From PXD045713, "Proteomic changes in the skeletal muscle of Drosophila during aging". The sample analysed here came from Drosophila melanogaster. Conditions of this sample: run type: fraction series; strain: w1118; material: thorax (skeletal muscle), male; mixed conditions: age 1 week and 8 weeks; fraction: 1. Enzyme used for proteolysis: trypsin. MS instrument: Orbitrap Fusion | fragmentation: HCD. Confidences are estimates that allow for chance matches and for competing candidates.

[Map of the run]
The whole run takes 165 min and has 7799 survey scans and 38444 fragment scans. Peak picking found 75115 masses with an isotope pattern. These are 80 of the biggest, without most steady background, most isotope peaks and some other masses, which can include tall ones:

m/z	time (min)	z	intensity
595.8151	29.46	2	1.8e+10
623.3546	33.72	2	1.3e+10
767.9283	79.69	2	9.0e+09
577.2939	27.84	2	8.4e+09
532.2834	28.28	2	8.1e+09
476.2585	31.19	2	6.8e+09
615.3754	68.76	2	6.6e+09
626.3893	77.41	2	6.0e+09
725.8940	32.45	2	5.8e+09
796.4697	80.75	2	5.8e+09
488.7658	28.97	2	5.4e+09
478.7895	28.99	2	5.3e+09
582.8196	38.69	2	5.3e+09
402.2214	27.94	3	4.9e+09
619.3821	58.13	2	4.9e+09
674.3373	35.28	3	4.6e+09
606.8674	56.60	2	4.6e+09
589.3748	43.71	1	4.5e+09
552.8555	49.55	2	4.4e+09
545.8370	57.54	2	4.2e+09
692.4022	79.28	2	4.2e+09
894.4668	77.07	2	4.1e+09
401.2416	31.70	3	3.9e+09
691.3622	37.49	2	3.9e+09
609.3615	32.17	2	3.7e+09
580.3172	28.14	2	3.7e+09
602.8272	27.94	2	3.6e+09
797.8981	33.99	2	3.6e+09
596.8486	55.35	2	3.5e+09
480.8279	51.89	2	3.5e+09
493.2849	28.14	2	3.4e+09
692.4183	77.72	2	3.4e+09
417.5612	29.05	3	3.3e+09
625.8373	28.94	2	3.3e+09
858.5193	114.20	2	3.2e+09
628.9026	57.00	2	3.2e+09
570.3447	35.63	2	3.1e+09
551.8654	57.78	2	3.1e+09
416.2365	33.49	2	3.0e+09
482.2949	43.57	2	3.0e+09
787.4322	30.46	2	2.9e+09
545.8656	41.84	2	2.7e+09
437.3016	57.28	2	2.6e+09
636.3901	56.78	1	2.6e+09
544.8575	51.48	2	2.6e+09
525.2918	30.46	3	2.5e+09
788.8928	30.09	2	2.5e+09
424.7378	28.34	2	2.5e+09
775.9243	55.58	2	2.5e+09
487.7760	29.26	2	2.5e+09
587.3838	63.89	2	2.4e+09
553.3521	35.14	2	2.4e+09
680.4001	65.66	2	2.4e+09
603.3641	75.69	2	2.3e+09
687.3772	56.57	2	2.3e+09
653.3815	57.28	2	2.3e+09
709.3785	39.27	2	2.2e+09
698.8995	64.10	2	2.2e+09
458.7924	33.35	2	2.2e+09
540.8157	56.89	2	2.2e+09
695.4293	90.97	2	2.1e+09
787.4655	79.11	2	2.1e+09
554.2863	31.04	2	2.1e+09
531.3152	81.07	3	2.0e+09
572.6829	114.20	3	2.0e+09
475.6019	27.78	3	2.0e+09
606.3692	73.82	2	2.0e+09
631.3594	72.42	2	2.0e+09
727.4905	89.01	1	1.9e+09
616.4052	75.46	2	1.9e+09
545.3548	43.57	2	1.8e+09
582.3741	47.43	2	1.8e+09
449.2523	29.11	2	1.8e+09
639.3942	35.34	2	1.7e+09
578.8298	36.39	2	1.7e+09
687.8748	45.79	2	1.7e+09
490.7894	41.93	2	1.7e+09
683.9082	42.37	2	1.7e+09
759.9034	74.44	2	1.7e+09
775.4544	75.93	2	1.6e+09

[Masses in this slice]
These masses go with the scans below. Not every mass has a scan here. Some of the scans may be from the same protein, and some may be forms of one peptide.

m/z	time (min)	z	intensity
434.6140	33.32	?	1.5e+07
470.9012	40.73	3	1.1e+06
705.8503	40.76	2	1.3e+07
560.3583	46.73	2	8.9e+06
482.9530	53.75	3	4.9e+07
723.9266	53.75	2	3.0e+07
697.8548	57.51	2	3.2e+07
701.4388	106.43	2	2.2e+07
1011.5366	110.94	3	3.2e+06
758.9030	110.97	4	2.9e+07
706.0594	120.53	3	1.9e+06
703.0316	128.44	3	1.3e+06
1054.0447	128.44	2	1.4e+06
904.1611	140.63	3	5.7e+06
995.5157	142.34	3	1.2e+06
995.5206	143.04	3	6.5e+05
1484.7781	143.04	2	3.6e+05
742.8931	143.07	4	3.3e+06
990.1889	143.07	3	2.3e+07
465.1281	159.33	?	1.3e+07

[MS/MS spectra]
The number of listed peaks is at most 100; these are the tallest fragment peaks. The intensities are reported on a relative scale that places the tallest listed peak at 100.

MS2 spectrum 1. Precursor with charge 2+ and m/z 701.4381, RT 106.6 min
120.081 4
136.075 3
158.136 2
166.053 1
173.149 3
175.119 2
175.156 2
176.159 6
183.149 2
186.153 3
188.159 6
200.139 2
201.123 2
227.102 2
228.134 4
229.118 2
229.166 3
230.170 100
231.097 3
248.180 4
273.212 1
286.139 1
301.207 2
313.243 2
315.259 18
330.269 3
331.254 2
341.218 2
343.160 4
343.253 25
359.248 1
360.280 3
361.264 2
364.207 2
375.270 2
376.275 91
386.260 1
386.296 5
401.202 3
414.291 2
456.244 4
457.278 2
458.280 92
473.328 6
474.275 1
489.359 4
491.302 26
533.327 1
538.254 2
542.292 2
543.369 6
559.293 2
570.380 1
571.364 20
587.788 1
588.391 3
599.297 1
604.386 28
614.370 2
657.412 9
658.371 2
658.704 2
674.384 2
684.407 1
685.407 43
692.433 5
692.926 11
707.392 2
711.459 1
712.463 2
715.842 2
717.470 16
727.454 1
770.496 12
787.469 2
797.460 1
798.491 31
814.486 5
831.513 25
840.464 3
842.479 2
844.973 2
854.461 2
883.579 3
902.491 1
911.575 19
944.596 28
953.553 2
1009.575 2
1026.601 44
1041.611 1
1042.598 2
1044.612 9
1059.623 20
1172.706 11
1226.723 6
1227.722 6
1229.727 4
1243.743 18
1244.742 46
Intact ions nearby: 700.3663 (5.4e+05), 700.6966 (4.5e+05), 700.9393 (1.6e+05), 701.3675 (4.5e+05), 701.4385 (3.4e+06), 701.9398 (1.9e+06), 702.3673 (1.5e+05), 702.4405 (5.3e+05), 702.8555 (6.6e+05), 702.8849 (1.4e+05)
Candidate: [TMT6plex]-LDINLLDK[TMT6plex]
Probability: 99%
Other candidates: none found
Protein: Exportin-1 (emb, Q9TVM2)
What each peak is: {"376.275": "y1+", "491.302": "y2+", "604.386": "y3+", "717.470": "y4+", "831.513": "y5+", "944.596": "y6+", "1059.623": "y7+", "343.253": "b1+", "458.280": "b2+", "571.364": "b3+", "685.407": "b4+", "798.491": "b5+", "911.575": "b6+", "1026.601": "b7+", "359.248": "y1-NH3+", "474.275": "y2-NH3+", "814.486": "y5-NH3+", "1041.611": "y7-H2O+", "1042.598": "y7-NH3+", "1009.575": "b7-NH3+", "315.259": "a1+", "543.369": "a3+", "657.412": "a4+", "770.496": "a5+", "883.579": "a6+", "692.433": "precursor-H2O++", "692.926": "precursor-NH3++", "200.139": "internal IN-CO", "201.123": "internal DI-CO", "228.134": "internal IN", "229.118": "internal DI", "341.218": "internal INL", "343.160": "internal DIN", "456.244": "internal DINL", "230.170": "whole tag"}

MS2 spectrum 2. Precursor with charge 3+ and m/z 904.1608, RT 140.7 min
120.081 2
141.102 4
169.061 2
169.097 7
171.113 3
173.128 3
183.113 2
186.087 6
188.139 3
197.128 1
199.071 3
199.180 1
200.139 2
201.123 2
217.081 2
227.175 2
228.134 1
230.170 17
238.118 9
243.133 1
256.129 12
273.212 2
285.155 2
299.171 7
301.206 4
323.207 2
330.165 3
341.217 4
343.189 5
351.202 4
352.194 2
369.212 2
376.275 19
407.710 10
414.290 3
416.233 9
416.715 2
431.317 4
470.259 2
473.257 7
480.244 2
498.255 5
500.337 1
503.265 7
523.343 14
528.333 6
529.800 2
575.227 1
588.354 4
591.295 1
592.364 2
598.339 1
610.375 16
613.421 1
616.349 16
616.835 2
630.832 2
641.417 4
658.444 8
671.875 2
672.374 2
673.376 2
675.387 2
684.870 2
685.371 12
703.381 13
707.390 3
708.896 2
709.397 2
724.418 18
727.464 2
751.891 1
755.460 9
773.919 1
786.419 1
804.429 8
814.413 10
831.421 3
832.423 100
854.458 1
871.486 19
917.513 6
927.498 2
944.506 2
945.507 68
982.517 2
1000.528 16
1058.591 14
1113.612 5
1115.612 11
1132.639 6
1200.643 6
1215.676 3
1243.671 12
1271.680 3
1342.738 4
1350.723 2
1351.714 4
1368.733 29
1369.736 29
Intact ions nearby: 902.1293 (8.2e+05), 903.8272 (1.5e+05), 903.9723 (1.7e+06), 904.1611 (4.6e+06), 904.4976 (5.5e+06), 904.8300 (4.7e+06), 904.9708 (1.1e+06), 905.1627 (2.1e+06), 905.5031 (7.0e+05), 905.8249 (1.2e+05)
Candidate: [TMT6plex]-ADSLSEIIGQVPASIEFNSFK[TMT6plex]
Probability: 99%
Other candidates: none found
Protein: Protein bark beetle (bark, M9NDE3)
What each peak is: {"376.275": "y1+", "523.343": "y2+", "610.375": "y3+", "724.418": "y4+", "871.486": "y5+", "1000.528": "y6+", "1113.612": "y7+", "1200.643": "y8+", "1271.680": "y9+", "1368.733": "y10+", "684.870": "y10++", "301.206": "b1+", "416.233": "b2+", "503.265": "b3+", "616.349": "b4+", "703.381": "b5+", "832.423": "b6+", "945.507": "b7+", "1058.591": "b8+", "1115.612": "b9+", "1243.671": "b10+", "1342.738": "b11+", "592.364": "y3-H2O+", "707.390": "y4-NH3+", "854.458": "y5-NH3+", "982.517": "y6-H2O+", "1350.723": "y10-H2O+", "1351.714": "y10-NH3+", "598.339": "b4-H2O+", "685.371": "b5-H2O+", "814.413": "b6-H2O+", "927.498": "b7-H2O+", "273.212": "a1+", "588.354": "a4+", "675.387": "a5+", "804.429": "a6+", "917.513": "a7+", "1215.676": "a10+", "141.102": "internal PA-CO", "169.097": "internal PA", "171.113": "internal IG", "173.128": "internal SL-CO", "183.113": "internal SL-H2O", "186.087": "internal GQ", "197.128": "internal VP", "199.071": "internal SE-H2O", "199.180": "internal II-CO", "200.139": "internal QV-CO", "201.123": "internal SL", "217.081": "internal SE", "227.175": "internal II", "228.134": "internal QV", "238.118": "internal PAS-H2O", "243.133": "internal EI", "256.129": "internal PAS", "285.155": "internal GQV", "299.171": "internal IGQ", "330.165": "internal LSE", "369.212": "internal PASI", "498.255": "internal PASIE", "120.081": "immonium F", "230.170": "whole tag", "1369.736": "y10+ isotope"}

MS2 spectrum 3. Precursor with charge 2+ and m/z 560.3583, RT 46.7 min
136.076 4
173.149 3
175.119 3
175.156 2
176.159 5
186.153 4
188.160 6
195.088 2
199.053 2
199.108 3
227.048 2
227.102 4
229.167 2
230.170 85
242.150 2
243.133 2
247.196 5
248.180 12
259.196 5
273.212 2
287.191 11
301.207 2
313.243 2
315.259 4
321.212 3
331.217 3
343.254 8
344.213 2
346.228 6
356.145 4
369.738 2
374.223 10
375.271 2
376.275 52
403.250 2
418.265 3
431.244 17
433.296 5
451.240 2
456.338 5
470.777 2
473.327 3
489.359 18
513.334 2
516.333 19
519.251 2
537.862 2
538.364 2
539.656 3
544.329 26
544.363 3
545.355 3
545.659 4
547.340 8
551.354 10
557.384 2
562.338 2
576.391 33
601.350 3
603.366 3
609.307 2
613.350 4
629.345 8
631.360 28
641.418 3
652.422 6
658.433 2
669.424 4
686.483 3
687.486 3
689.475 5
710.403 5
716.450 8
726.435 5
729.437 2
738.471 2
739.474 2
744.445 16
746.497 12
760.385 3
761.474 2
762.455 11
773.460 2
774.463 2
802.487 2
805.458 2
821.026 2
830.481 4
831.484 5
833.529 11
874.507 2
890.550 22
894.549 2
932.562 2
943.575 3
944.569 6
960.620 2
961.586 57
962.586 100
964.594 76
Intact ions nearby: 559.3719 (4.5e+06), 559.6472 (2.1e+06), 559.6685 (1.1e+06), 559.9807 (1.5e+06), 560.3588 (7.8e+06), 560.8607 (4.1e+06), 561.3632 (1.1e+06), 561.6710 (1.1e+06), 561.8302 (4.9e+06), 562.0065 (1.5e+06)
Candidate: [TMT6plex]-GSGISLK[TMT6plex]
Probability: 80%
Other candidates: [TMT6plex]-GSGLSIK[TMT6plex] [15%]
The sequence fits with Ile and with Leu.
Protein: Protein bark beetle (bark, M9NDE3)
What each peak is under the best match: {"376.275": "y1+", "489.359": "y2+", "576.391": "y3+", "689.475": "y4+", "746.497": "y5+", "833.529": "y6+", "287.191": "b1+", "374.223": "b2+", "431.244": "b3+", "544.329": "b4+", "631.360": "b5+", "744.445": "b6+", "613.350": "b5-H2O+", "726.435": "b6-H2O+", "259.196": "a1+", "346.228": "a2+", "403.250": "a3+", "516.333": "a4+", "603.366": "a5+", "716.450": "a6+", "551.354": "precursor-H2O++", "230.170": "whole tag"}

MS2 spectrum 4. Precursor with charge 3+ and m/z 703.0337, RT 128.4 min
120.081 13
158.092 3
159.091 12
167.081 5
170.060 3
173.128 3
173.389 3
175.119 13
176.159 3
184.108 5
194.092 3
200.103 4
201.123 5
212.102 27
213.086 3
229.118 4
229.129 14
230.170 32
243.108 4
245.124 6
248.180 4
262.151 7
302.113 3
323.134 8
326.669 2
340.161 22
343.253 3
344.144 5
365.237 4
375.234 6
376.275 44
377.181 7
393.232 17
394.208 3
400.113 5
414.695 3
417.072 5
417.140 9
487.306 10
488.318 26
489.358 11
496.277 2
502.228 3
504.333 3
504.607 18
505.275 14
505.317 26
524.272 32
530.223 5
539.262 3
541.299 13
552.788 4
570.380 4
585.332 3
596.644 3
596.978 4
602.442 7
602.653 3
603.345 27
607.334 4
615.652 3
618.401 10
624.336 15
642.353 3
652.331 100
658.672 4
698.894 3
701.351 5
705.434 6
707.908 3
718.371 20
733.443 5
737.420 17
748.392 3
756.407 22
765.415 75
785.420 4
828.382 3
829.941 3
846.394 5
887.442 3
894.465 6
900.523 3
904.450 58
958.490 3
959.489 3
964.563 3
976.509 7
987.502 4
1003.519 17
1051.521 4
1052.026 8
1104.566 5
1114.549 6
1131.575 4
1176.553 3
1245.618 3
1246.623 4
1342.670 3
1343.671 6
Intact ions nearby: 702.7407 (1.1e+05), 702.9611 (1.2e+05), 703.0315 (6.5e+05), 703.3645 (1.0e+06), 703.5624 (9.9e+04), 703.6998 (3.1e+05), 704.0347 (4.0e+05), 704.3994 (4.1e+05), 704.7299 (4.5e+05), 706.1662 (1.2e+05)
Candidate: [TMT6plex]-YMQLPNQVWDDIISR
Probability: 99%
Other candidates: none found
Protein: Exportin-1 (emb, Q9TVM2)
What each peak is: {"175.119": "y1+", "262.151": "y2+", "375.234": "y3+", "488.318": "y4+", "603.345": "y5+", "718.371": "y6+", "904.450": "y7+", "1003.519": "y8+", "1131.575": "y9+", "1245.618": "y10+", "1342.670": "y11+", "393.232": "b1+", "524.272": "b2+", "652.331": "b3+", "765.415": "b4+", "976.509": "b6+", "1104.566": "b7+", "158.092": "y1-NH3+", "245.124": "y2-NH3+", "585.332": "y5-H2O+", "701.351": "y6-NH3+", "1114.549": "y9-NH3+", "748.392": "b4-NH3+", "958.490": "b6-H2O+", "959.489": "b6-NH3+", "365.237": "a1+", "496.277": "a2+", "624.336": "a3+", "737.420": "a4+", "173.128": "internal IS-CO", "184.108": "internal PN-CO", "201.123": "internal IS", "212.102": "internal PN", "229.118": "internal DI", "243.108": "internal NQ", "302.113": "internal WD", "340.161": "internal PNQ", "344.144": "internal DDI", "417.140": "internal WDD", "530.223": "internal WDDI", "159.091": "immonium W", "230.170": "whole tag", "1246.623": "y10+ isotope"}

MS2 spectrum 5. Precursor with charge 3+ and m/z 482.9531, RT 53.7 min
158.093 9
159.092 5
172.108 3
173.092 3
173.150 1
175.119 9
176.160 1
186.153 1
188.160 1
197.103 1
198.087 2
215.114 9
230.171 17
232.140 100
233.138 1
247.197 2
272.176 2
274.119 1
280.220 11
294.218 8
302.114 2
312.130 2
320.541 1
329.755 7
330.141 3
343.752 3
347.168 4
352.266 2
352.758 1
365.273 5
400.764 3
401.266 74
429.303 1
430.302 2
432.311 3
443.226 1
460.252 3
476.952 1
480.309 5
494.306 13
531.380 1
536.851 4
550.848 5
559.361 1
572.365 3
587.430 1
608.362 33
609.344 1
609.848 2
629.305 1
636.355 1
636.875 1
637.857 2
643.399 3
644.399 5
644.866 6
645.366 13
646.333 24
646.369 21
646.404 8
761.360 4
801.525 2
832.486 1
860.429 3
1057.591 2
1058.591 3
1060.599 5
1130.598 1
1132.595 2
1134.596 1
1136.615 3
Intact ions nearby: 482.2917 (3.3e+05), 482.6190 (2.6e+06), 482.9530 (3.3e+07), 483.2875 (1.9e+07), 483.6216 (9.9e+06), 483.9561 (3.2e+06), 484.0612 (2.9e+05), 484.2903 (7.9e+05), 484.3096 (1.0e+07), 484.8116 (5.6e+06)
Candidate: [TMT6plex]-K[TMT6plex]VDWLDGR
Probability: 99%
Other candidates: none found
Protein: HL04814p (slf, Q8SZK9)
What each peak is: {"175.119": "y1+", "232.140": "y2+", "347.168": "y3+", "460.252": "y4+", "646.333": "y5+", "761.360": "y6+", "860.429": "y7+", "587.430": "b1+", "294.218": "b1++", "343.752": "b2++", "801.525": "b3+", "401.266": "b3++", "494.306": "b4++", "550.848": "b5++", "608.362": "b6++", "636.875": "b7++", "158.093": "y1-NH3+", "215.114": "y2-NH3+", "330.141": "y3-NH3+", "443.226": "y4-NH3+", "629.305": "y5-NH3+", "476.952": "precursor-H2O+++", "274.119": "internal DW-CO", "302.114": "internal DW", "159.092": "immonium W", "230.171": "whole tag"}

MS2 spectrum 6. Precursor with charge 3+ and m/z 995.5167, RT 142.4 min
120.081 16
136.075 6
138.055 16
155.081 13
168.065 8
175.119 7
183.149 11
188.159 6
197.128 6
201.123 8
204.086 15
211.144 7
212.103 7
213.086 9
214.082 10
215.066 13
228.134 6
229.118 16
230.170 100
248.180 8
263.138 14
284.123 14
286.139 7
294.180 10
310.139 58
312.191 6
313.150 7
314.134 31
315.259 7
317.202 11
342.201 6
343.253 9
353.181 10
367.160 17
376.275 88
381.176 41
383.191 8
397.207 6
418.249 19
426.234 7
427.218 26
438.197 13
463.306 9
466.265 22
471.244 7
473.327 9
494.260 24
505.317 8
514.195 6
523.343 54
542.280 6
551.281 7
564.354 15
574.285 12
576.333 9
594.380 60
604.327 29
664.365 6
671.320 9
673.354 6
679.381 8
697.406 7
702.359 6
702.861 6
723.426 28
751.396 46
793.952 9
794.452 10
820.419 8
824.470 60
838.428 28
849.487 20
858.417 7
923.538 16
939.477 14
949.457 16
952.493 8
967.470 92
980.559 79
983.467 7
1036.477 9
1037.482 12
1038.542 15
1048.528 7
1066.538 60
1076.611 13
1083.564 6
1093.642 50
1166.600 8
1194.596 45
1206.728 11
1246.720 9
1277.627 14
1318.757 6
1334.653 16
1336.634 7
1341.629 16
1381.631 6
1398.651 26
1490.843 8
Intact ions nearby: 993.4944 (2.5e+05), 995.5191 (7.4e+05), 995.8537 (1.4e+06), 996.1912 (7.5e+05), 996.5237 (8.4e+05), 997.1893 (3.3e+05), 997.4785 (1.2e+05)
Candidate: [TMT6plex]-STWFSEVQM[Oxidation]GPPDAILGVTEAFK[TMT6plex]
Probability: 99%
Other candidates: none found
Protein: Aspartate aminotransferase (Got2-RA, H5V866)
What each peak is: {"376.275": "y1+", "523.343": "y2+", "594.380": "y3+", "723.426": "y4+", "824.470": "y5+", "923.538": "y6+", "980.559": "y7+", "1093.642": "y8+", "1206.728": "y9+", "793.952": "y13++", "317.202": "b1+", "418.249": "b2+", "604.327": "b3+", "751.396": "b4+", "838.428": "b5+", "967.470": "b6+", "1066.538": "b7+", "1194.596": "b8+", "1341.629": "b9+", "1398.651": "b10+", "1076.611": "y8-NH3+", "820.419": "b5-H2O+", "949.457": "b6-H2O+", "1048.528": "b7-H2O+", "1277.627": "b9-CH4SO+", "1334.653": "b10-CH4SO+", "1381.631": "b10-NH3+", "576.333": "a3+", "939.477": "a6+", "1038.542": "a7+", "1166.600": "a8+", "155.081": "internal GP", "201.123": "internal VT", "213.086": "internal PD", "228.134": "internal VQ", "229.118": "internal EV", "284.123": "internal PDA", "310.139": "internal PPD", "367.160": "internal GPPD", "381.176": "internal PPDA", "397.207": "internal PDAI", "494.260": "internal PPDAI", "120.081": "immonium F", "230.170": "whole tag", "794.452": "y13++ isotope"}

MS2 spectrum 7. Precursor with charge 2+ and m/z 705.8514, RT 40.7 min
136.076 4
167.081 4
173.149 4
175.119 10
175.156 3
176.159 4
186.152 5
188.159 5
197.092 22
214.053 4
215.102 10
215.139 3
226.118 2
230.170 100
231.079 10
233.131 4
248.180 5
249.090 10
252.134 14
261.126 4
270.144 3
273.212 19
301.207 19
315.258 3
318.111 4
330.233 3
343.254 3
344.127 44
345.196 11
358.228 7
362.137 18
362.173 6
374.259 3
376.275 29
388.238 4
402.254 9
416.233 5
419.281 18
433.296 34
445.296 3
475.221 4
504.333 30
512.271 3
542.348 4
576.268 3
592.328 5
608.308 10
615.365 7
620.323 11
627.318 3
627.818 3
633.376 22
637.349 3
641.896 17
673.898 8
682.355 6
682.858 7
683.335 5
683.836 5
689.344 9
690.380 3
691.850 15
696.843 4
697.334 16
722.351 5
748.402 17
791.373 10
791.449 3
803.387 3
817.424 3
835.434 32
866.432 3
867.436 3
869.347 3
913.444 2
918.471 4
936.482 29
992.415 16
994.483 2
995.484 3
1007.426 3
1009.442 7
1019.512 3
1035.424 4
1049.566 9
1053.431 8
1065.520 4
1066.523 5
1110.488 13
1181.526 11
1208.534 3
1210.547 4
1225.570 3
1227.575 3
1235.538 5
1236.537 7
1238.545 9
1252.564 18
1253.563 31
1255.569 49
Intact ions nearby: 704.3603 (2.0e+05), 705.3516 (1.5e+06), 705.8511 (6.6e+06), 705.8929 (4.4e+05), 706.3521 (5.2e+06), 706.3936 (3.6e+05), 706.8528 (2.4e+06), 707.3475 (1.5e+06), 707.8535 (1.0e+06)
Candidate: [Acetyl]-ATM[Oxidation]LTSDEAGK[TMT6plex]
Probability: 99%
Other candidates: none found
Protein: Exportin-1 (emb, Q9TVM2)
What each peak is: {"376.275": "y1+", "433.296": "y2+", "504.333": "y3+", "633.376": "y4+", "748.402": "y5+", "835.434": "y6+", "936.482": "y7+", "1049.566": "y8+", "215.102": "b2+", "362.137": "b3+", "475.221": "b4+", "576.268": "b5+", "1035.424": "b10+", "615.365": "y4-H2O+", "817.424": "y6-H2O+", "918.471": "y7-H2O+", "197.092": "b2-H2O+", "344.127": "b3-H2O+", "512.271": "b5-CH4SO+", "696.843": "precursor-H2O++", "697.334": "precursor-NH3++", "362.173": "internal TM[Oxidation]L", "230.170": "whole tag"}

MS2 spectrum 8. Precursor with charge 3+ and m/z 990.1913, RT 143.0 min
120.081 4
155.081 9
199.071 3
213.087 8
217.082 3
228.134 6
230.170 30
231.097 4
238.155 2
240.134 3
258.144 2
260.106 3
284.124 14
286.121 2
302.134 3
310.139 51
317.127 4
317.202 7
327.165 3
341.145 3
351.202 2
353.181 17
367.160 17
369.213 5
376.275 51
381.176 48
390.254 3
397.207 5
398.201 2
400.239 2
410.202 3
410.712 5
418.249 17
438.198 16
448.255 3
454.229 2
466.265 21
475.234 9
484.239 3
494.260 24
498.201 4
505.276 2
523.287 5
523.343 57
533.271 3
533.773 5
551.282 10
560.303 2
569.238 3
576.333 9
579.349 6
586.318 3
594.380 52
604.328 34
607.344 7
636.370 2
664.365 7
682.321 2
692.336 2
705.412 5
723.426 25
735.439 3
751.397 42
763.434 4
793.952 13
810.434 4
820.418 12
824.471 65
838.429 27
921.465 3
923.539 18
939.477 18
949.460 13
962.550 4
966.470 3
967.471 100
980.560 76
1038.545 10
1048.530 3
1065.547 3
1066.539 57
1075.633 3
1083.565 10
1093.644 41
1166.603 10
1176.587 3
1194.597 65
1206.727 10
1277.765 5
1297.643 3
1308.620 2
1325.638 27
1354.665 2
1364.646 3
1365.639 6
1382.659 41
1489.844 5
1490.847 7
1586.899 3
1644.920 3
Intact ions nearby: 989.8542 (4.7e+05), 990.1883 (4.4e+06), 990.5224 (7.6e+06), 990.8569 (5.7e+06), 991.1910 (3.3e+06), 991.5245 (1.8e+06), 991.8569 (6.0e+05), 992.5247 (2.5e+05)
Against scan 6, this peptide measures about 15.98 Da lighter. The peaks in common include that scan's y3+, y4+, y5+, y6+, y7+, y8+, y9+ and y13++. Moved by the same mass: scan 6's b9+ to 1325.638, b10+ to 1382.659.
Candidate: [TMT6plex]-STWFSEVQMGPPDAILGVTEAFK[TMT6plex]
Probability: 99%
Other candidates: none found
Protein: Aspartate aminotransferase (Got2-RA, H5V866)
What each peak is: {"376.275": "y1+", "523.343": "y2+", "594.380": "y3+", "723.426": "y4+", "824.471": "y5+", "923.539": "y6+", "980.560": "y7+", "1093.644": "y8+", "1206.727": "y9+", "1277.765": "y10+", "1489.844": "y12+", "1586.899": "y13+", "793.952": "y13++", "317.202": "b1+", "418.249": "b2+", "604.328": "b3+", "751.397": "b4+", "838.429": "b5+", "967.471": "b6+", "1066.539": "b7+", "1194.597": "b8+", "1325.638": "b9+", "1382.659": "b10+", "705.412": "y4-H2O+", "962.550": "y7-H2O+", "1075.633": "y8-H2O+", "400.239": "b2-H2O+", "586.318": "b3-H2O+", "820.418": "b5-H2O+", "949.460": "b6-H2O+", "1048.530": "b7-H2O+", "1176.587": "b8-H2O+", "1308.620": "b9-NH3+", "1364.646": "b10-H2O+", "1365.639": "b10-NH3+", "390.254": "a2+", "576.333": "a3+", "810.434": "a5+", "939.477": "a6+", "1038.545": "a7+", "1166.603": "a8+", "1297.643": "a9+", "1354.665": "a10+", "155.081": "internal GP", "199.071": "internal SE-H2O", "213.087": "internal PD", "217.082": "internal SE", "228.134": "internal VQ", "231.097": "internal TE", "240.134": "internal GVT-H2O", "258.144": "internal GVT", "260.106": "internal QM", "284.124": "internal PDA", "286.121": "internal MGP", "302.134": "internal TEA", "310.139": "internal PPD", "317.127": "internal QMG", "367.160": "internal GPPD", "381.176": "internal PPDA", "397.207": "internal PDAI", "494.260": "internal PPDAI", "607.344": "internal PPDAIL", "120.081": "immonium F", "230.170": "whole tag", "1490.847": "y12+ isotope"}

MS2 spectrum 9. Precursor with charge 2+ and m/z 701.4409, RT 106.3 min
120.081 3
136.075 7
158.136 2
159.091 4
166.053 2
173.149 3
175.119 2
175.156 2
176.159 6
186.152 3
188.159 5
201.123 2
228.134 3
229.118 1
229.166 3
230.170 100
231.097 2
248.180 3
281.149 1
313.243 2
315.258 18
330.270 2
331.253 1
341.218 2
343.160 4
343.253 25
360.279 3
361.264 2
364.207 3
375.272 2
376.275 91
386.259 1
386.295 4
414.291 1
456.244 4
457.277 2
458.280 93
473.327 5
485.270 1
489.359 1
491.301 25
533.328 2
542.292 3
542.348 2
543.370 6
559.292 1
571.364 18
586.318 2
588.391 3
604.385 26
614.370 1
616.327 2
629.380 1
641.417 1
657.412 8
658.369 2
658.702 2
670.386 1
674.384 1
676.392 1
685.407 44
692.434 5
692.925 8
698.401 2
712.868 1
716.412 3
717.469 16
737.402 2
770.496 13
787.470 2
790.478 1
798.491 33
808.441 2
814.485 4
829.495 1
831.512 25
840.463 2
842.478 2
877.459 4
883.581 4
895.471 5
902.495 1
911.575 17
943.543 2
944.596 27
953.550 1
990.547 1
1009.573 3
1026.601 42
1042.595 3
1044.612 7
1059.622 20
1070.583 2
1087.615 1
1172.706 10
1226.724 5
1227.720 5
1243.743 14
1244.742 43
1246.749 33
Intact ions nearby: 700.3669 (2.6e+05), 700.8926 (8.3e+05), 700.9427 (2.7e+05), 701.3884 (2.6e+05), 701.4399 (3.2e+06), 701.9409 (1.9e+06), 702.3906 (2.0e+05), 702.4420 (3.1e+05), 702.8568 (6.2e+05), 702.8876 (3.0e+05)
Same precursor as scan 1 and at about the same time. Recurring here: scan 1's b7+, y1+, y2+, y3+, y4+, y5+, y6+ and y7+.
Candidate: [TMT6plex]-LDINLLDK[TMT6plex]
Probability: 99%
Other candidates: none found
Protein: Exportin-1 (emb, Q9TVM2)
What each peak is: {"376.275": "y1+", "491.301": "y2+", "604.385": "y3+", "717.469": "y4+", "831.512": "y5+", "944.596": "y6+", "1059.622": "y7+", "343.253": "b1+", "458.280": "b2+", "571.364": "b3+", "685.407": "b4+", "798.491": "b5+", "911.575": "b6+", "1026.601": "b7+", "814.485": "y5-NH3+", "1042.595": "y7-NH3+", "1009.573": "b7-NH3+", "315.258": "a1+", "543.370": "a3+", "657.412": "a4+", "770.496": "a5+", "883.581": "a6+", "692.434": "precursor-H2O++", "692.925": "precursor-NH3++", "201.123": "internal DI-CO", "228.134": "internal IN", "229.118": "internal DI", "341.218": "internal INL", "343.160": "internal DIN", "456.244": "internal DINL", "230.170": "whole tag"}

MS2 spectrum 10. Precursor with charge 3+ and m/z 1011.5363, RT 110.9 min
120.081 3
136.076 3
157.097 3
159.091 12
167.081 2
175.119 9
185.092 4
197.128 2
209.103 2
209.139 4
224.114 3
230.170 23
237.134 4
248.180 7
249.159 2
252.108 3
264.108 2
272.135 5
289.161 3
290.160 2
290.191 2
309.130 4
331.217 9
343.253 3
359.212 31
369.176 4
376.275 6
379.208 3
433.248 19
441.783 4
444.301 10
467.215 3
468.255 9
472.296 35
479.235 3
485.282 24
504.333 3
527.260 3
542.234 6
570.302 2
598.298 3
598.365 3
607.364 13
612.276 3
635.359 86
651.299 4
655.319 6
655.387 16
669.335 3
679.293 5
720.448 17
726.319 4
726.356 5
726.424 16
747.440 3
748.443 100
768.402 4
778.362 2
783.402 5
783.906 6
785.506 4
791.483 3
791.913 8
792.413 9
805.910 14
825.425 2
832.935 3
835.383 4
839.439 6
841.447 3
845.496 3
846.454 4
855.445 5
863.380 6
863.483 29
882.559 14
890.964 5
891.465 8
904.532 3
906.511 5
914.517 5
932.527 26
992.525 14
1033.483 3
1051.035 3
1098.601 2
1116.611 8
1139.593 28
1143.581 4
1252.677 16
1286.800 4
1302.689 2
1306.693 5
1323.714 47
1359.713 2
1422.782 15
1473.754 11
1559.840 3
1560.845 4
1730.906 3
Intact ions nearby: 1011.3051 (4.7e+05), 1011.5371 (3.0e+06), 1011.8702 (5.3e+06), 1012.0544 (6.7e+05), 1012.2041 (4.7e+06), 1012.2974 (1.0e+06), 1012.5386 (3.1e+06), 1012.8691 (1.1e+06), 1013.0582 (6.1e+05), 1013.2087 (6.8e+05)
Candidate: [TMT6plex]-EIYIPSPSWGNHVAIFEHAGLPVNR
Probability: 99%
Other candidates: none found
Protein: Aspartate aminotransferase (Got2-RA, H5V866)
What each peak is: {"175.119": "y1+", "289.161": "y2+", "485.282": "y4+", "598.365": "y5+", "655.387": "y6+", "726.424": "y7+", "863.483": "y8+", "992.525": "y9+", "1139.593": "y10+", "570.302": "y10++", "1252.677": "y11+", "1323.714": "y12+", "1422.782": "y13+", "1559.840": "y14+", "1730.906": "y16+", "1051.035": "y19++", "359.212": "b1+", "472.296": "b2+", "635.359": "b3+", "748.443": "b4+", "845.496": "b5+", "932.527": "b6+", "1116.611": "b8+", "1302.689": "b9+", "1359.713": "b10+", "1473.754": "b11+", "805.910": "b12++", "855.445": "b13++", "890.964": "b14++", "272.135": "y2-NH3+", "468.255": "y4-NH3+", "846.454": "y8-NH3+", "1306.693": "y12-NH3+", "914.517": "b6-H2O+", "1098.601": "b8-H2O+", "331.217": "a1+", "444.301": "a2+", "607.364": "a3+", "720.448": "a4+", "904.532": "a6+", "157.097": "internal PS-CO", "167.081": "internal PS-H2O", "185.092": "internal PS", "197.128": "internal PV", "209.103": "internal HA", "209.139": "internal HV-CO", "224.114": "internal NH-CO", "237.134": "internal HV", "252.108": "internal NH", "309.130": "internal GNH", "369.176": "internal PSPS", "379.208": "internal HAGL", "527.260": "internal IFEH", "542.234": "internal PSWGN", "612.276": "internal PSPSWG", "679.293": "internal PSWGNH", "120.081": "immonium F", "136.076": "immonium Y", "159.091": "immonium W", "230.170": "whole tag", "891.465": "b14++ isotope", "1560.845": "y14+ isotope"}

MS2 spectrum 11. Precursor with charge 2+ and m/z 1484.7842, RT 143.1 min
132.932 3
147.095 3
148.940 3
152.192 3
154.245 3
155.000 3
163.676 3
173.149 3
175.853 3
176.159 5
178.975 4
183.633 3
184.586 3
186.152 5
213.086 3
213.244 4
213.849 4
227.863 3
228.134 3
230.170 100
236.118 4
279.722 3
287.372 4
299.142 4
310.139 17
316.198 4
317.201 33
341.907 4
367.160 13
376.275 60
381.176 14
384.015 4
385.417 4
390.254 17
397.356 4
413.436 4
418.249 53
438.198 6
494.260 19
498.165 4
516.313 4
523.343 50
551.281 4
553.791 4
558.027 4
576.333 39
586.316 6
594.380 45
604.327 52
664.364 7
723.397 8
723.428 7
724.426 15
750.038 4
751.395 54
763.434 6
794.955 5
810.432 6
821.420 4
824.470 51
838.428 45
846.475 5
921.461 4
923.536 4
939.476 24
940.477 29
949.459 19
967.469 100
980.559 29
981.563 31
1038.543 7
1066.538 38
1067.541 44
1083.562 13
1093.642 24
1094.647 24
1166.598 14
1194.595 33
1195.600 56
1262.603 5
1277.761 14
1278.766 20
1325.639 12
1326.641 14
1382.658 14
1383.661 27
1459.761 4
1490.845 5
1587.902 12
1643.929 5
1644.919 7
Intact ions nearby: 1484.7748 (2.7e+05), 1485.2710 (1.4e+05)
Same neutral mass as scan 8, at another charge and at about the same time. Recurring here: that scan's y2+, y3+, y4+, y5+, y6+, y7+, y8+ and y10+.
Candidate: [TMT6plex]-STWFSEVQMGPPDAILGVTEAFK[TMT6plex]
Probability: 99%
Other candidates: none found
Protein: Aspartate aminotransferase (Got2-RA, H5V866)
What each peak is: {"376.275": "y1+", "523.343": "y2+", "594.380": "y3+", "723.428": "y4+", "824.470": "y5+", "923.536": "y6+", "980.559": "y7+", "1093.642": "y8+", "1277.761": "y10+", "1643.929": "y14+", "317.201": "b1+", "418.249": "b2+", "604.327": "b3+", "751.395": "b4+", "838.428": "b5+", "967.469": "b6+", "1066.538": "b7+", "1194.595": "b8+", "1325.639": "b9+", "1382.658": "b10+", "586.316": "b3-H2O+", "949.459": "b6-H2O+", "390.254": "a2+", "576.333": "a3+", "723.397": "a4+", "810.432": "a5+", "939.476": "a6+", "1038.543": "a7+", "1166.598": "a8+", "213.086": "internal PD", "228.134": "internal VQ", "310.139": "internal PPD", "367.160": "internal GPPD", "381.176": "internal PPDA", "494.260": "internal PPDAI", "230.170": "whole tag", "981.563": "y7+ isotope", "1067.541": "b7+ isotope", "1094.647": "y8+ isotope", "1278.766": "y10+ isotope", "1326.641": "b9+ isotope", "1644.919": "y14+ isotope"}

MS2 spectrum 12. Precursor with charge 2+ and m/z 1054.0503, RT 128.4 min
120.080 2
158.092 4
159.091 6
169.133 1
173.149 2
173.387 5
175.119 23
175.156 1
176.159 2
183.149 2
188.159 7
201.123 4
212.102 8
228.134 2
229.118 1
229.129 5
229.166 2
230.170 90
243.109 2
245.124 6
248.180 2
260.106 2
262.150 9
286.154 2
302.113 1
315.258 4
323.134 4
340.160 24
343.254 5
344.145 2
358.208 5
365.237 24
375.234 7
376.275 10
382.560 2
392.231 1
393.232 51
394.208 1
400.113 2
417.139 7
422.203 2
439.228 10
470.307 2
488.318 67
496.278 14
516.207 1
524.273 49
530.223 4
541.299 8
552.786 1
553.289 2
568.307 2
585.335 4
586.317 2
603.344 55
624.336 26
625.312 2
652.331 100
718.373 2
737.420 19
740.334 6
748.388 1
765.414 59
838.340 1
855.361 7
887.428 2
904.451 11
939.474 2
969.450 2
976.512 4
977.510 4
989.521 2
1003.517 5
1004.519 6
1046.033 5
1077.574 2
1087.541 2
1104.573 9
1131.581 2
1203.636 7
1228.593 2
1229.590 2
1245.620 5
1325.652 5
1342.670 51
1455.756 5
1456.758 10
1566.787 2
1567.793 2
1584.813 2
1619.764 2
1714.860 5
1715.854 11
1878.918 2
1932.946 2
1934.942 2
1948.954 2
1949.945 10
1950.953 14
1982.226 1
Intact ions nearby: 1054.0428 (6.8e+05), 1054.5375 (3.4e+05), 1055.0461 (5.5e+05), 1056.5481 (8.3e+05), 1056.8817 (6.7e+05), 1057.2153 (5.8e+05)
Same neutral mass as scan 4, at another charge and at about the same time. Shared peaks include scan 4's y4+, y5+, y6+, y7+, y8+, y9+, y10+ and y11+.
Candidate: [TMT6plex]-YMQLPNQVWDDIISR
Probability: 90%
Other candidates: none found
Protein: Exportin-1 (emb, Q9TVM2)
What each peak is: {"175.119": "y1+", "262.150": "y2+", "375.234": "y3+", "488.318": "y4+", "603.344": "y5+", "718.373": "y6+", "904.451": "y7+", "1003.517": "y8+", "1131.581": "y9+", "1245.620": "y10+", "1342.670": "y11+", "1455.756": "y12+", "1714.860": "y14+", "393.232": "b1+", "524.273": "b2+", "652.331": "b3+", "765.414": "b4+", "976.512": "b6+", "1104.573": "b7+", "1203.636": "b8+", "1619.764": "b11+", "158.092": "y1-NH3+", "245.124": "y2-NH3+", "358.208": "y3-NH3+", "470.307": "y4-H2O+", "585.335": "y5-H2O+", "586.317": "y5-NH3+", "887.428": "y7-NH3+", "1228.593": "y10-NH3+", "1325.652": "y11-NH3+", "1566.787": "y13-NH3+", "748.388": "b4-NH3+", "1087.541": "b7-NH3+", "365.237": "a1+", "496.278": "a2+", "624.336": "a3+", "737.420": "a4+", "201.123": "internal IS", "212.102": "internal PN", "228.134": "internal QV", "229.118": "internal DI", "243.109": "internal NQ", "260.106": "internal MQ", "286.154": "internal VW", "302.113": "internal WD", "340.160": "internal PNQ", "344.145": "internal DDI", "417.139": "internal WDD", "439.228": "internal PNQV", "516.207": "internal VWDD", "530.223": "internal WDDI", "625.312": "internal PNQVW", "740.334": "internal PNQVWD", "159.091": "immonium W", "230.170": "whole tag", "977.510": "b6+ isotope", "1004.519": "y8+ isotope", "1229.590": "y10-NH3+ isotope", "1567.793": "y13-NH3+ isotope"}

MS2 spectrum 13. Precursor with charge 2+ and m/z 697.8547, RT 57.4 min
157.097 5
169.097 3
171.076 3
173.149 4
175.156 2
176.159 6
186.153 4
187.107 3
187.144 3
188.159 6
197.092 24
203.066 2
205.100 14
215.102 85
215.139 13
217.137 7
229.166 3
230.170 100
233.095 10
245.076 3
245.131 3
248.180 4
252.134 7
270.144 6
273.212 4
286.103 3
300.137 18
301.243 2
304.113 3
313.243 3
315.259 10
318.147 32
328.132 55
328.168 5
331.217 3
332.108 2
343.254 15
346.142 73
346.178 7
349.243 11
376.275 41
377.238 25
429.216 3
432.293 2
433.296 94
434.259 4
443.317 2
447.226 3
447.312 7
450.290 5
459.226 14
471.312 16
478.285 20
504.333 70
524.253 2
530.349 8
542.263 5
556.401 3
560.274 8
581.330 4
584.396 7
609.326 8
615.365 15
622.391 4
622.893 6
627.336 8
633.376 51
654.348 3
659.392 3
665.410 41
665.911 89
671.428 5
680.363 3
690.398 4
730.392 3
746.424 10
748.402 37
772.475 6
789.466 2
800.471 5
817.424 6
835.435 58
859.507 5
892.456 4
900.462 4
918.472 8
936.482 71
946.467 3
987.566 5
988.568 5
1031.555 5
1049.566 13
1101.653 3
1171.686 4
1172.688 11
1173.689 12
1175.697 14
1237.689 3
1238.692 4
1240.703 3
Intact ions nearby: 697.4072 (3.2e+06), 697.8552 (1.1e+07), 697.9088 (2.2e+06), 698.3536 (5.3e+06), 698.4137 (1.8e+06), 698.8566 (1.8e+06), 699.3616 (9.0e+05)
Against scan 7, this peptide measures about 15.99 Da lighter. The peaks in common include that scan's y1+, y2+, y3+, y4+, y5+, y6+, y7+ and y8+. Shifted by that mass: that scan's b3+ to 346.142, b4+ to 459.226, b5+ to 560.274.
Candidate: [Acetyl]-ATMLTSDEAGK[TMT6plex]
Probability: 99%
Other candidates: none found
Protein: Exportin-1 (emb, Q9TVM2)
What each peak is: {"376.275": "y1+", "433.296": "y2+", "504.333": "y3+", "633.376": "y4+", "748.402": "y5+", "835.435": "y6+", "936.482": "y7+", "1049.566": "y8+", "215.102": "b2+", "346.142": "b3+", "459.226": "b4+", "560.274": "b5+", "615.365": "y4-H2O+", "730.392": "y5-H2O+", "817.424": "y6-H2O+", "918.472": "y7-H2O+", "1031.555": "y8-H2O+", "197.092": "b2-H2O+", "328.132": "b3-H2O+", "542.263": "b5-H2O+", "187.107": "a2+", "318.147": "a3+", "187.144": "internal LT-CO", "203.066": "internal SD", "205.100": "internal TM-CO", "215.139": "internal LT", "217.137": "internal ML-CO", "233.095": "internal TM", "245.076": "internal DE", "245.131": "internal ML", "286.103": "internal TSD-H2O", "304.113": "internal TSD", "328.168": "internal TML-H2O", "332.108": "internal SDE", "346.178": "internal TML", "447.226": "internal TMLT", "230.170": "whole tag"}

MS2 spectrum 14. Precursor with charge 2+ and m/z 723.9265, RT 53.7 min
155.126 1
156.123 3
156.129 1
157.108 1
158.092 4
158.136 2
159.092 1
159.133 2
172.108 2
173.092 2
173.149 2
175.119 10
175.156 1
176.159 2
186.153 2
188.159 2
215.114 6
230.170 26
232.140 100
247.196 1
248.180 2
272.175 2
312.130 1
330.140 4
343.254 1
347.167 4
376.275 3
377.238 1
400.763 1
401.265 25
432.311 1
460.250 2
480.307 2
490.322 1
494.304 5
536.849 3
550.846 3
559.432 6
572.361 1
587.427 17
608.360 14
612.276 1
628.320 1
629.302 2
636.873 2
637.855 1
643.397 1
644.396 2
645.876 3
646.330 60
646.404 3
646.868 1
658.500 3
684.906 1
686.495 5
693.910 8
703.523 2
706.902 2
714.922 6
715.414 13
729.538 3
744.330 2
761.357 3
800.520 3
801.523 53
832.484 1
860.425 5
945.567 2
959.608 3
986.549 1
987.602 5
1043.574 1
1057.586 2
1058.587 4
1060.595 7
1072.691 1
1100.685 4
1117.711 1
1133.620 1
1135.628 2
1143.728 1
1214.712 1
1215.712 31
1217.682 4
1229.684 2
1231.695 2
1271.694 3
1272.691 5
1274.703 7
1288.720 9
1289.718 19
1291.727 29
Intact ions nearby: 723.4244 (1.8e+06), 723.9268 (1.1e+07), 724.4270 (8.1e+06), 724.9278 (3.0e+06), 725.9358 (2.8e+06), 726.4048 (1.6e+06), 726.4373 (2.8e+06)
Same neutral mass as scan 5, in a different charge state and at about the same time. Recurring here: scan 5's b7++, y1+, y2+, y3+, y4+, y5+, y6+ and y7+.
Candidate: [TMT6plex]-K[TMT6plex]VDWLDGR
Probability: 99%
Other candidates: none found
Protein: HL04814p (slf, Q8SZK9)
What each peak is: {"175.119": "y1+", "232.140": "y2+", "347.167": "y3+", "460.250": "y4+", "646.330": "y5+", "761.357": "y6+", "860.425": "y7+", "587.427": "b1+", "686.495": "b2+", "801.523": "b3+", "987.602": "b4+", "494.304": "b4++", "1100.685": "b5+", "550.846": "b5++", "1215.712": "b6+", "608.360": "b6++", "636.873": "b7++", "157.108": "y1-H2O+", "158.092": "y1-NH3+", "215.114": "y2-NH3+", "330.140": "y3-NH3+", "628.320": "y5-H2O+", "629.302": "y5-NH3+", "744.330": "y6-NH3+", "559.432": "a1+", "658.500": "a2+", "959.608": "a4+", "1072.691": "a5+", "714.922": "precursor-H2O++", "715.414": "precursor-NH3++", "159.092": "immonium W", "230.170": "whole tag"}

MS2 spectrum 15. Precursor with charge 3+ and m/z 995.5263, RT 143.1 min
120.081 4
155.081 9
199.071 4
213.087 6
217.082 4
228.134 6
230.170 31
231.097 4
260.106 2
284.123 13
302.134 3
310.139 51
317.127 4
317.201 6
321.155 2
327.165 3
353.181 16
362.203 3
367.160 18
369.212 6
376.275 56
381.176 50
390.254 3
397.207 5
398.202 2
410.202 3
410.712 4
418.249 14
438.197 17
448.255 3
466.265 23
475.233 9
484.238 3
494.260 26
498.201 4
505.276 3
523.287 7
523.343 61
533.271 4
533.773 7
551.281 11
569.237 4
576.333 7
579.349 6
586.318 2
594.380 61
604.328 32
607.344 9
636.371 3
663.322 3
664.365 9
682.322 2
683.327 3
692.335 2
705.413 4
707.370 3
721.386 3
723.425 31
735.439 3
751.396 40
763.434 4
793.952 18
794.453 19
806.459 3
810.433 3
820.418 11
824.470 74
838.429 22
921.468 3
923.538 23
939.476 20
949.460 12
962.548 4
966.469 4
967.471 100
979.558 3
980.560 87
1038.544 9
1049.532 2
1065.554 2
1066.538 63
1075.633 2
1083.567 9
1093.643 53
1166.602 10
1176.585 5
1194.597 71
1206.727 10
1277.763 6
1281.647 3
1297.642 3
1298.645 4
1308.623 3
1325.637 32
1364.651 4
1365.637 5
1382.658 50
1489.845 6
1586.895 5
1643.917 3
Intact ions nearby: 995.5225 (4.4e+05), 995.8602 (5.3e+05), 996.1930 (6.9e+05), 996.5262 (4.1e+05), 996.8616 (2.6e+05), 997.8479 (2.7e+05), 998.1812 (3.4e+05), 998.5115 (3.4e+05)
Candidate: [TMT6plex]-STWFSEVQMGP[Oxidation]PDAILGVTEAFK[TMT6plex]
Probability: 45%
Other candidates: [TMT6plex]-STWFSEVQM[Oxidation]GPPDAILGVTEAFK[TMT6plex] [40%]
The doubt is over which residue is modified.
Protein: Aspartate aminotransferase (Got2-RA, H5V866)
What each peak is under the best match: {"376.275": "y1+", "523.343": "y2+", "594.380": "y3+", "723.425": "y4+", "824.470": "y5+", "923.538": "y6+", "980.560": "y7+", "1093.643": "y8+", "1206.727": "y9+", "1277.763": "y10+", "1489.845": "y12+", "317.201": "b1+", "418.249": "b2+", "604.328": "b3+", "751.396": "b4+", "838.429": "b5+", "967.471": "b6+", "1066.538": "b7+", "1194.597": "b8+", "1325.637": "b9+", "1382.658": "b10+", "705.413": "y4-H2O+", "806.459": "y5-H2O+", "962.548": "y7-H2O+", "1075.633": "y8-H2O+", "1065.554": "y18-NH3++", "586.318": "b3-H2O+", "820.418": "b5-H2O+", "949.460": "b6-H2O+", "1176.585": "b8-H2O+", "1308.623": "b9-NH3+", "1364.651": "b10-H2O+", "1365.637": "b10-NH3+", "390.254": "a2+", "576.333": "a3+", "810.433": "a5+", "939.476": "a6+", "1038.544": "a7+", "1166.602": "a8+", "1297.642": "a9+", "199.071": "internal SE-H2O", "213.087": "internal PD", "217.082": "internal SE", "228.134": "internal VQ", "231.097": "internal TE", "260.106": "internal QM", "284.123": "internal PDA", "302.134": "internal TEA", "317.127": "internal QMG", "397.207": "internal PDAI", "120.081": "immonium F", "230.170": "whole tag", "1298.645": "a9+ isotope"}

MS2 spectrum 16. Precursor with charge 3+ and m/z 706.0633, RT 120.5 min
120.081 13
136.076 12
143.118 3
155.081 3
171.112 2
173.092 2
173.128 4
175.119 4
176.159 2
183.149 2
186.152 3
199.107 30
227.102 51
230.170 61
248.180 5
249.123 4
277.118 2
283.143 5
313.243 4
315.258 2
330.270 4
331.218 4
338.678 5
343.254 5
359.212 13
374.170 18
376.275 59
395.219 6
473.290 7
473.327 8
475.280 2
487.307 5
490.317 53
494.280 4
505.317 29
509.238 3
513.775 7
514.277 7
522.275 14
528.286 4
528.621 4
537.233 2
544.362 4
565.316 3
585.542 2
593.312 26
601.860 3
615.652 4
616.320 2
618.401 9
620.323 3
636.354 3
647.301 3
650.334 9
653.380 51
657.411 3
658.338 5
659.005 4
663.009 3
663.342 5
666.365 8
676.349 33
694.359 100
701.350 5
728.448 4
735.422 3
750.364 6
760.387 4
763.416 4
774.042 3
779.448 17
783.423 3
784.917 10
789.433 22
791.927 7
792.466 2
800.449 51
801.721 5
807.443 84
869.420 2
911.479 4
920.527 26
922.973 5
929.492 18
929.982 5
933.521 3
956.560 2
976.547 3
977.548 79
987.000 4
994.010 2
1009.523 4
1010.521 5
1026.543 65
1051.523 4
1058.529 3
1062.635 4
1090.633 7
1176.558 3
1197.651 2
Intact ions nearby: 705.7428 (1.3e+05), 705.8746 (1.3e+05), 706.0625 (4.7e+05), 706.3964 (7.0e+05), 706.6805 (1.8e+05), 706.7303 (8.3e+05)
Candidate: [TMT6plex]-EYATIIGIPEFYNK[TMT6plex]
Probability: 99%
Other candidates: none found
Protein: Aspartate aminotransferase (Got2-RA, H5V866)
What each peak is: {"376.275": "y1+", "490.317": "y2+", "653.380": "y3+", "800.449": "y4+", "929.492": "y5+", "1026.543": "y6+", "513.775": "y6++", "359.212": "b1+", "522.275": "b2+", "593.312": "b3+", "694.359": "b4+", "807.443": "b5+", "920.527": "b6+", "977.548": "b7+", "1090.633": "b8+", "473.290": "y2-NH3+", "636.354": "y3-NH3+", "783.423": "y4-NH3+", "911.479": "y5-H2O+", "1009.523": "y6-NH3+", "676.349": "b4-H2O+", "789.433": "b5-H2O+", "331.218": "a1+", "494.280": "a2+", "565.316": "a3+", "666.365": "a4+", "779.448": "a5+", "1062.635": "a8+", "143.118": "internal IG-CO", "155.081": "internal AT-H2O", "171.112": "internal IG", "173.092": "internal AT", "199.107": "internal PE-CO", "227.102": "internal PE", "249.123": "internal EF-CO", "277.118": "internal EF", "374.170": "internal PEF", "537.233": "internal PEFY", "120.081": "immonium F", "136.076": "immonium Y", "230.170": "whole tag", "514.277": "y6++ isotope", "1010.521": "y6-NH3+ isotope"}

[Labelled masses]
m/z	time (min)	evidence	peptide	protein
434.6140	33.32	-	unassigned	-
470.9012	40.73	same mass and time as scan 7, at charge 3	[Acetyl]-ATM[Oxidation]LTSDEAGK[TMT6plex]	emb
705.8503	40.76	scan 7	[Acetyl]-ATM[Oxidation]LTSDEAGK[TMT6plex]	emb
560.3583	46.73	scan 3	[TMT6plex]-GSGISLK[TMT6plex] (I or L uncertain)	bark
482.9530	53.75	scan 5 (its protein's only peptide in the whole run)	[TMT6plex]-K[TMT6plex]VDWLDGR	slf (rests on one peptide)
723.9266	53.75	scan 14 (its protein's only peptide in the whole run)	[TMT6plex]-K[TMT6plex]VDWLDGR	slf (rests on one peptide)
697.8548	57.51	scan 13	[Acetyl]-ATMLTSDEAGK[TMT6plex]	emb
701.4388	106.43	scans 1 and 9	[TMT6plex]-LDINLLDK[TMT6plex]	emb
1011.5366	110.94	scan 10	[TMT6plex]-EIYIPSPSWGNHVAIFEHAGLPVNR	Got2-RA
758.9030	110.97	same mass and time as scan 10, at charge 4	[TMT6plex]-EIYIPSPSWGNHVAIFEHAGLPVNR	Got2-RA
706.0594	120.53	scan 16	[TMT6plex]-EYATIIGIPEFYNK[TMT6plex]	Got2-RA
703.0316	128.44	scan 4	[TMT6plex]-YMQLPNQVWDDIISR	emb
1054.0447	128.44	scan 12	[TMT6plex]-YMQLPNQVWDDIISR	emb
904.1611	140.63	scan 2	[TMT6plex]-ADSLSEIIGQVPASIEFNSFK[TMT6plex]	bark
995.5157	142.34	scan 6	[TMT6plex]-STWFSEVQM[Oxidation]GPPDAILGVTEAFK[TMT6plex]	Got2-RA
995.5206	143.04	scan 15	[TMT6plex]-STWFSEVQMGP[Oxidation]PDAILGVTEAFK[TMT6plex] (site uncertain)	Got2-RA
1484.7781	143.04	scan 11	[TMT6plex]-STWFSEVQMGPPDAILGVTEAFK[TMT6plex]	Got2-RA
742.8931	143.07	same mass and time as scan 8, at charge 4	[TMT6plex]-STWFSEVQMGPPDAILGVTEAFK[TMT6plex]	Got2-RA
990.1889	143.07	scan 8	[TMT6plex]-STWFSEVQMGPPDAILGVTEAFK[TMT6plex]	Got2-RA
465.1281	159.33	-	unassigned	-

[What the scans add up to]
- Scans 1, 4, 7, 9, 12 and 13: 3 peptides of Exportin-1 (emb, Q9TVM2). These scans cover residues 2-12, 20-27 and 649-663 of its 1063 residues.
- Scans 2 and 3: 2 peptides of Protein bark beetle (bark, M9NDE3). These scans cover residues 1263-1269 and 1659-1679 of its 3123 residues.
- Scans 6, 8, 10, 11, 15 and 16: 3 peptides of Aspartate aminotransferase (Got2-RA, H5V866). These scans cover residues 32-54, 97-110 and 156-180 of its 432 residues.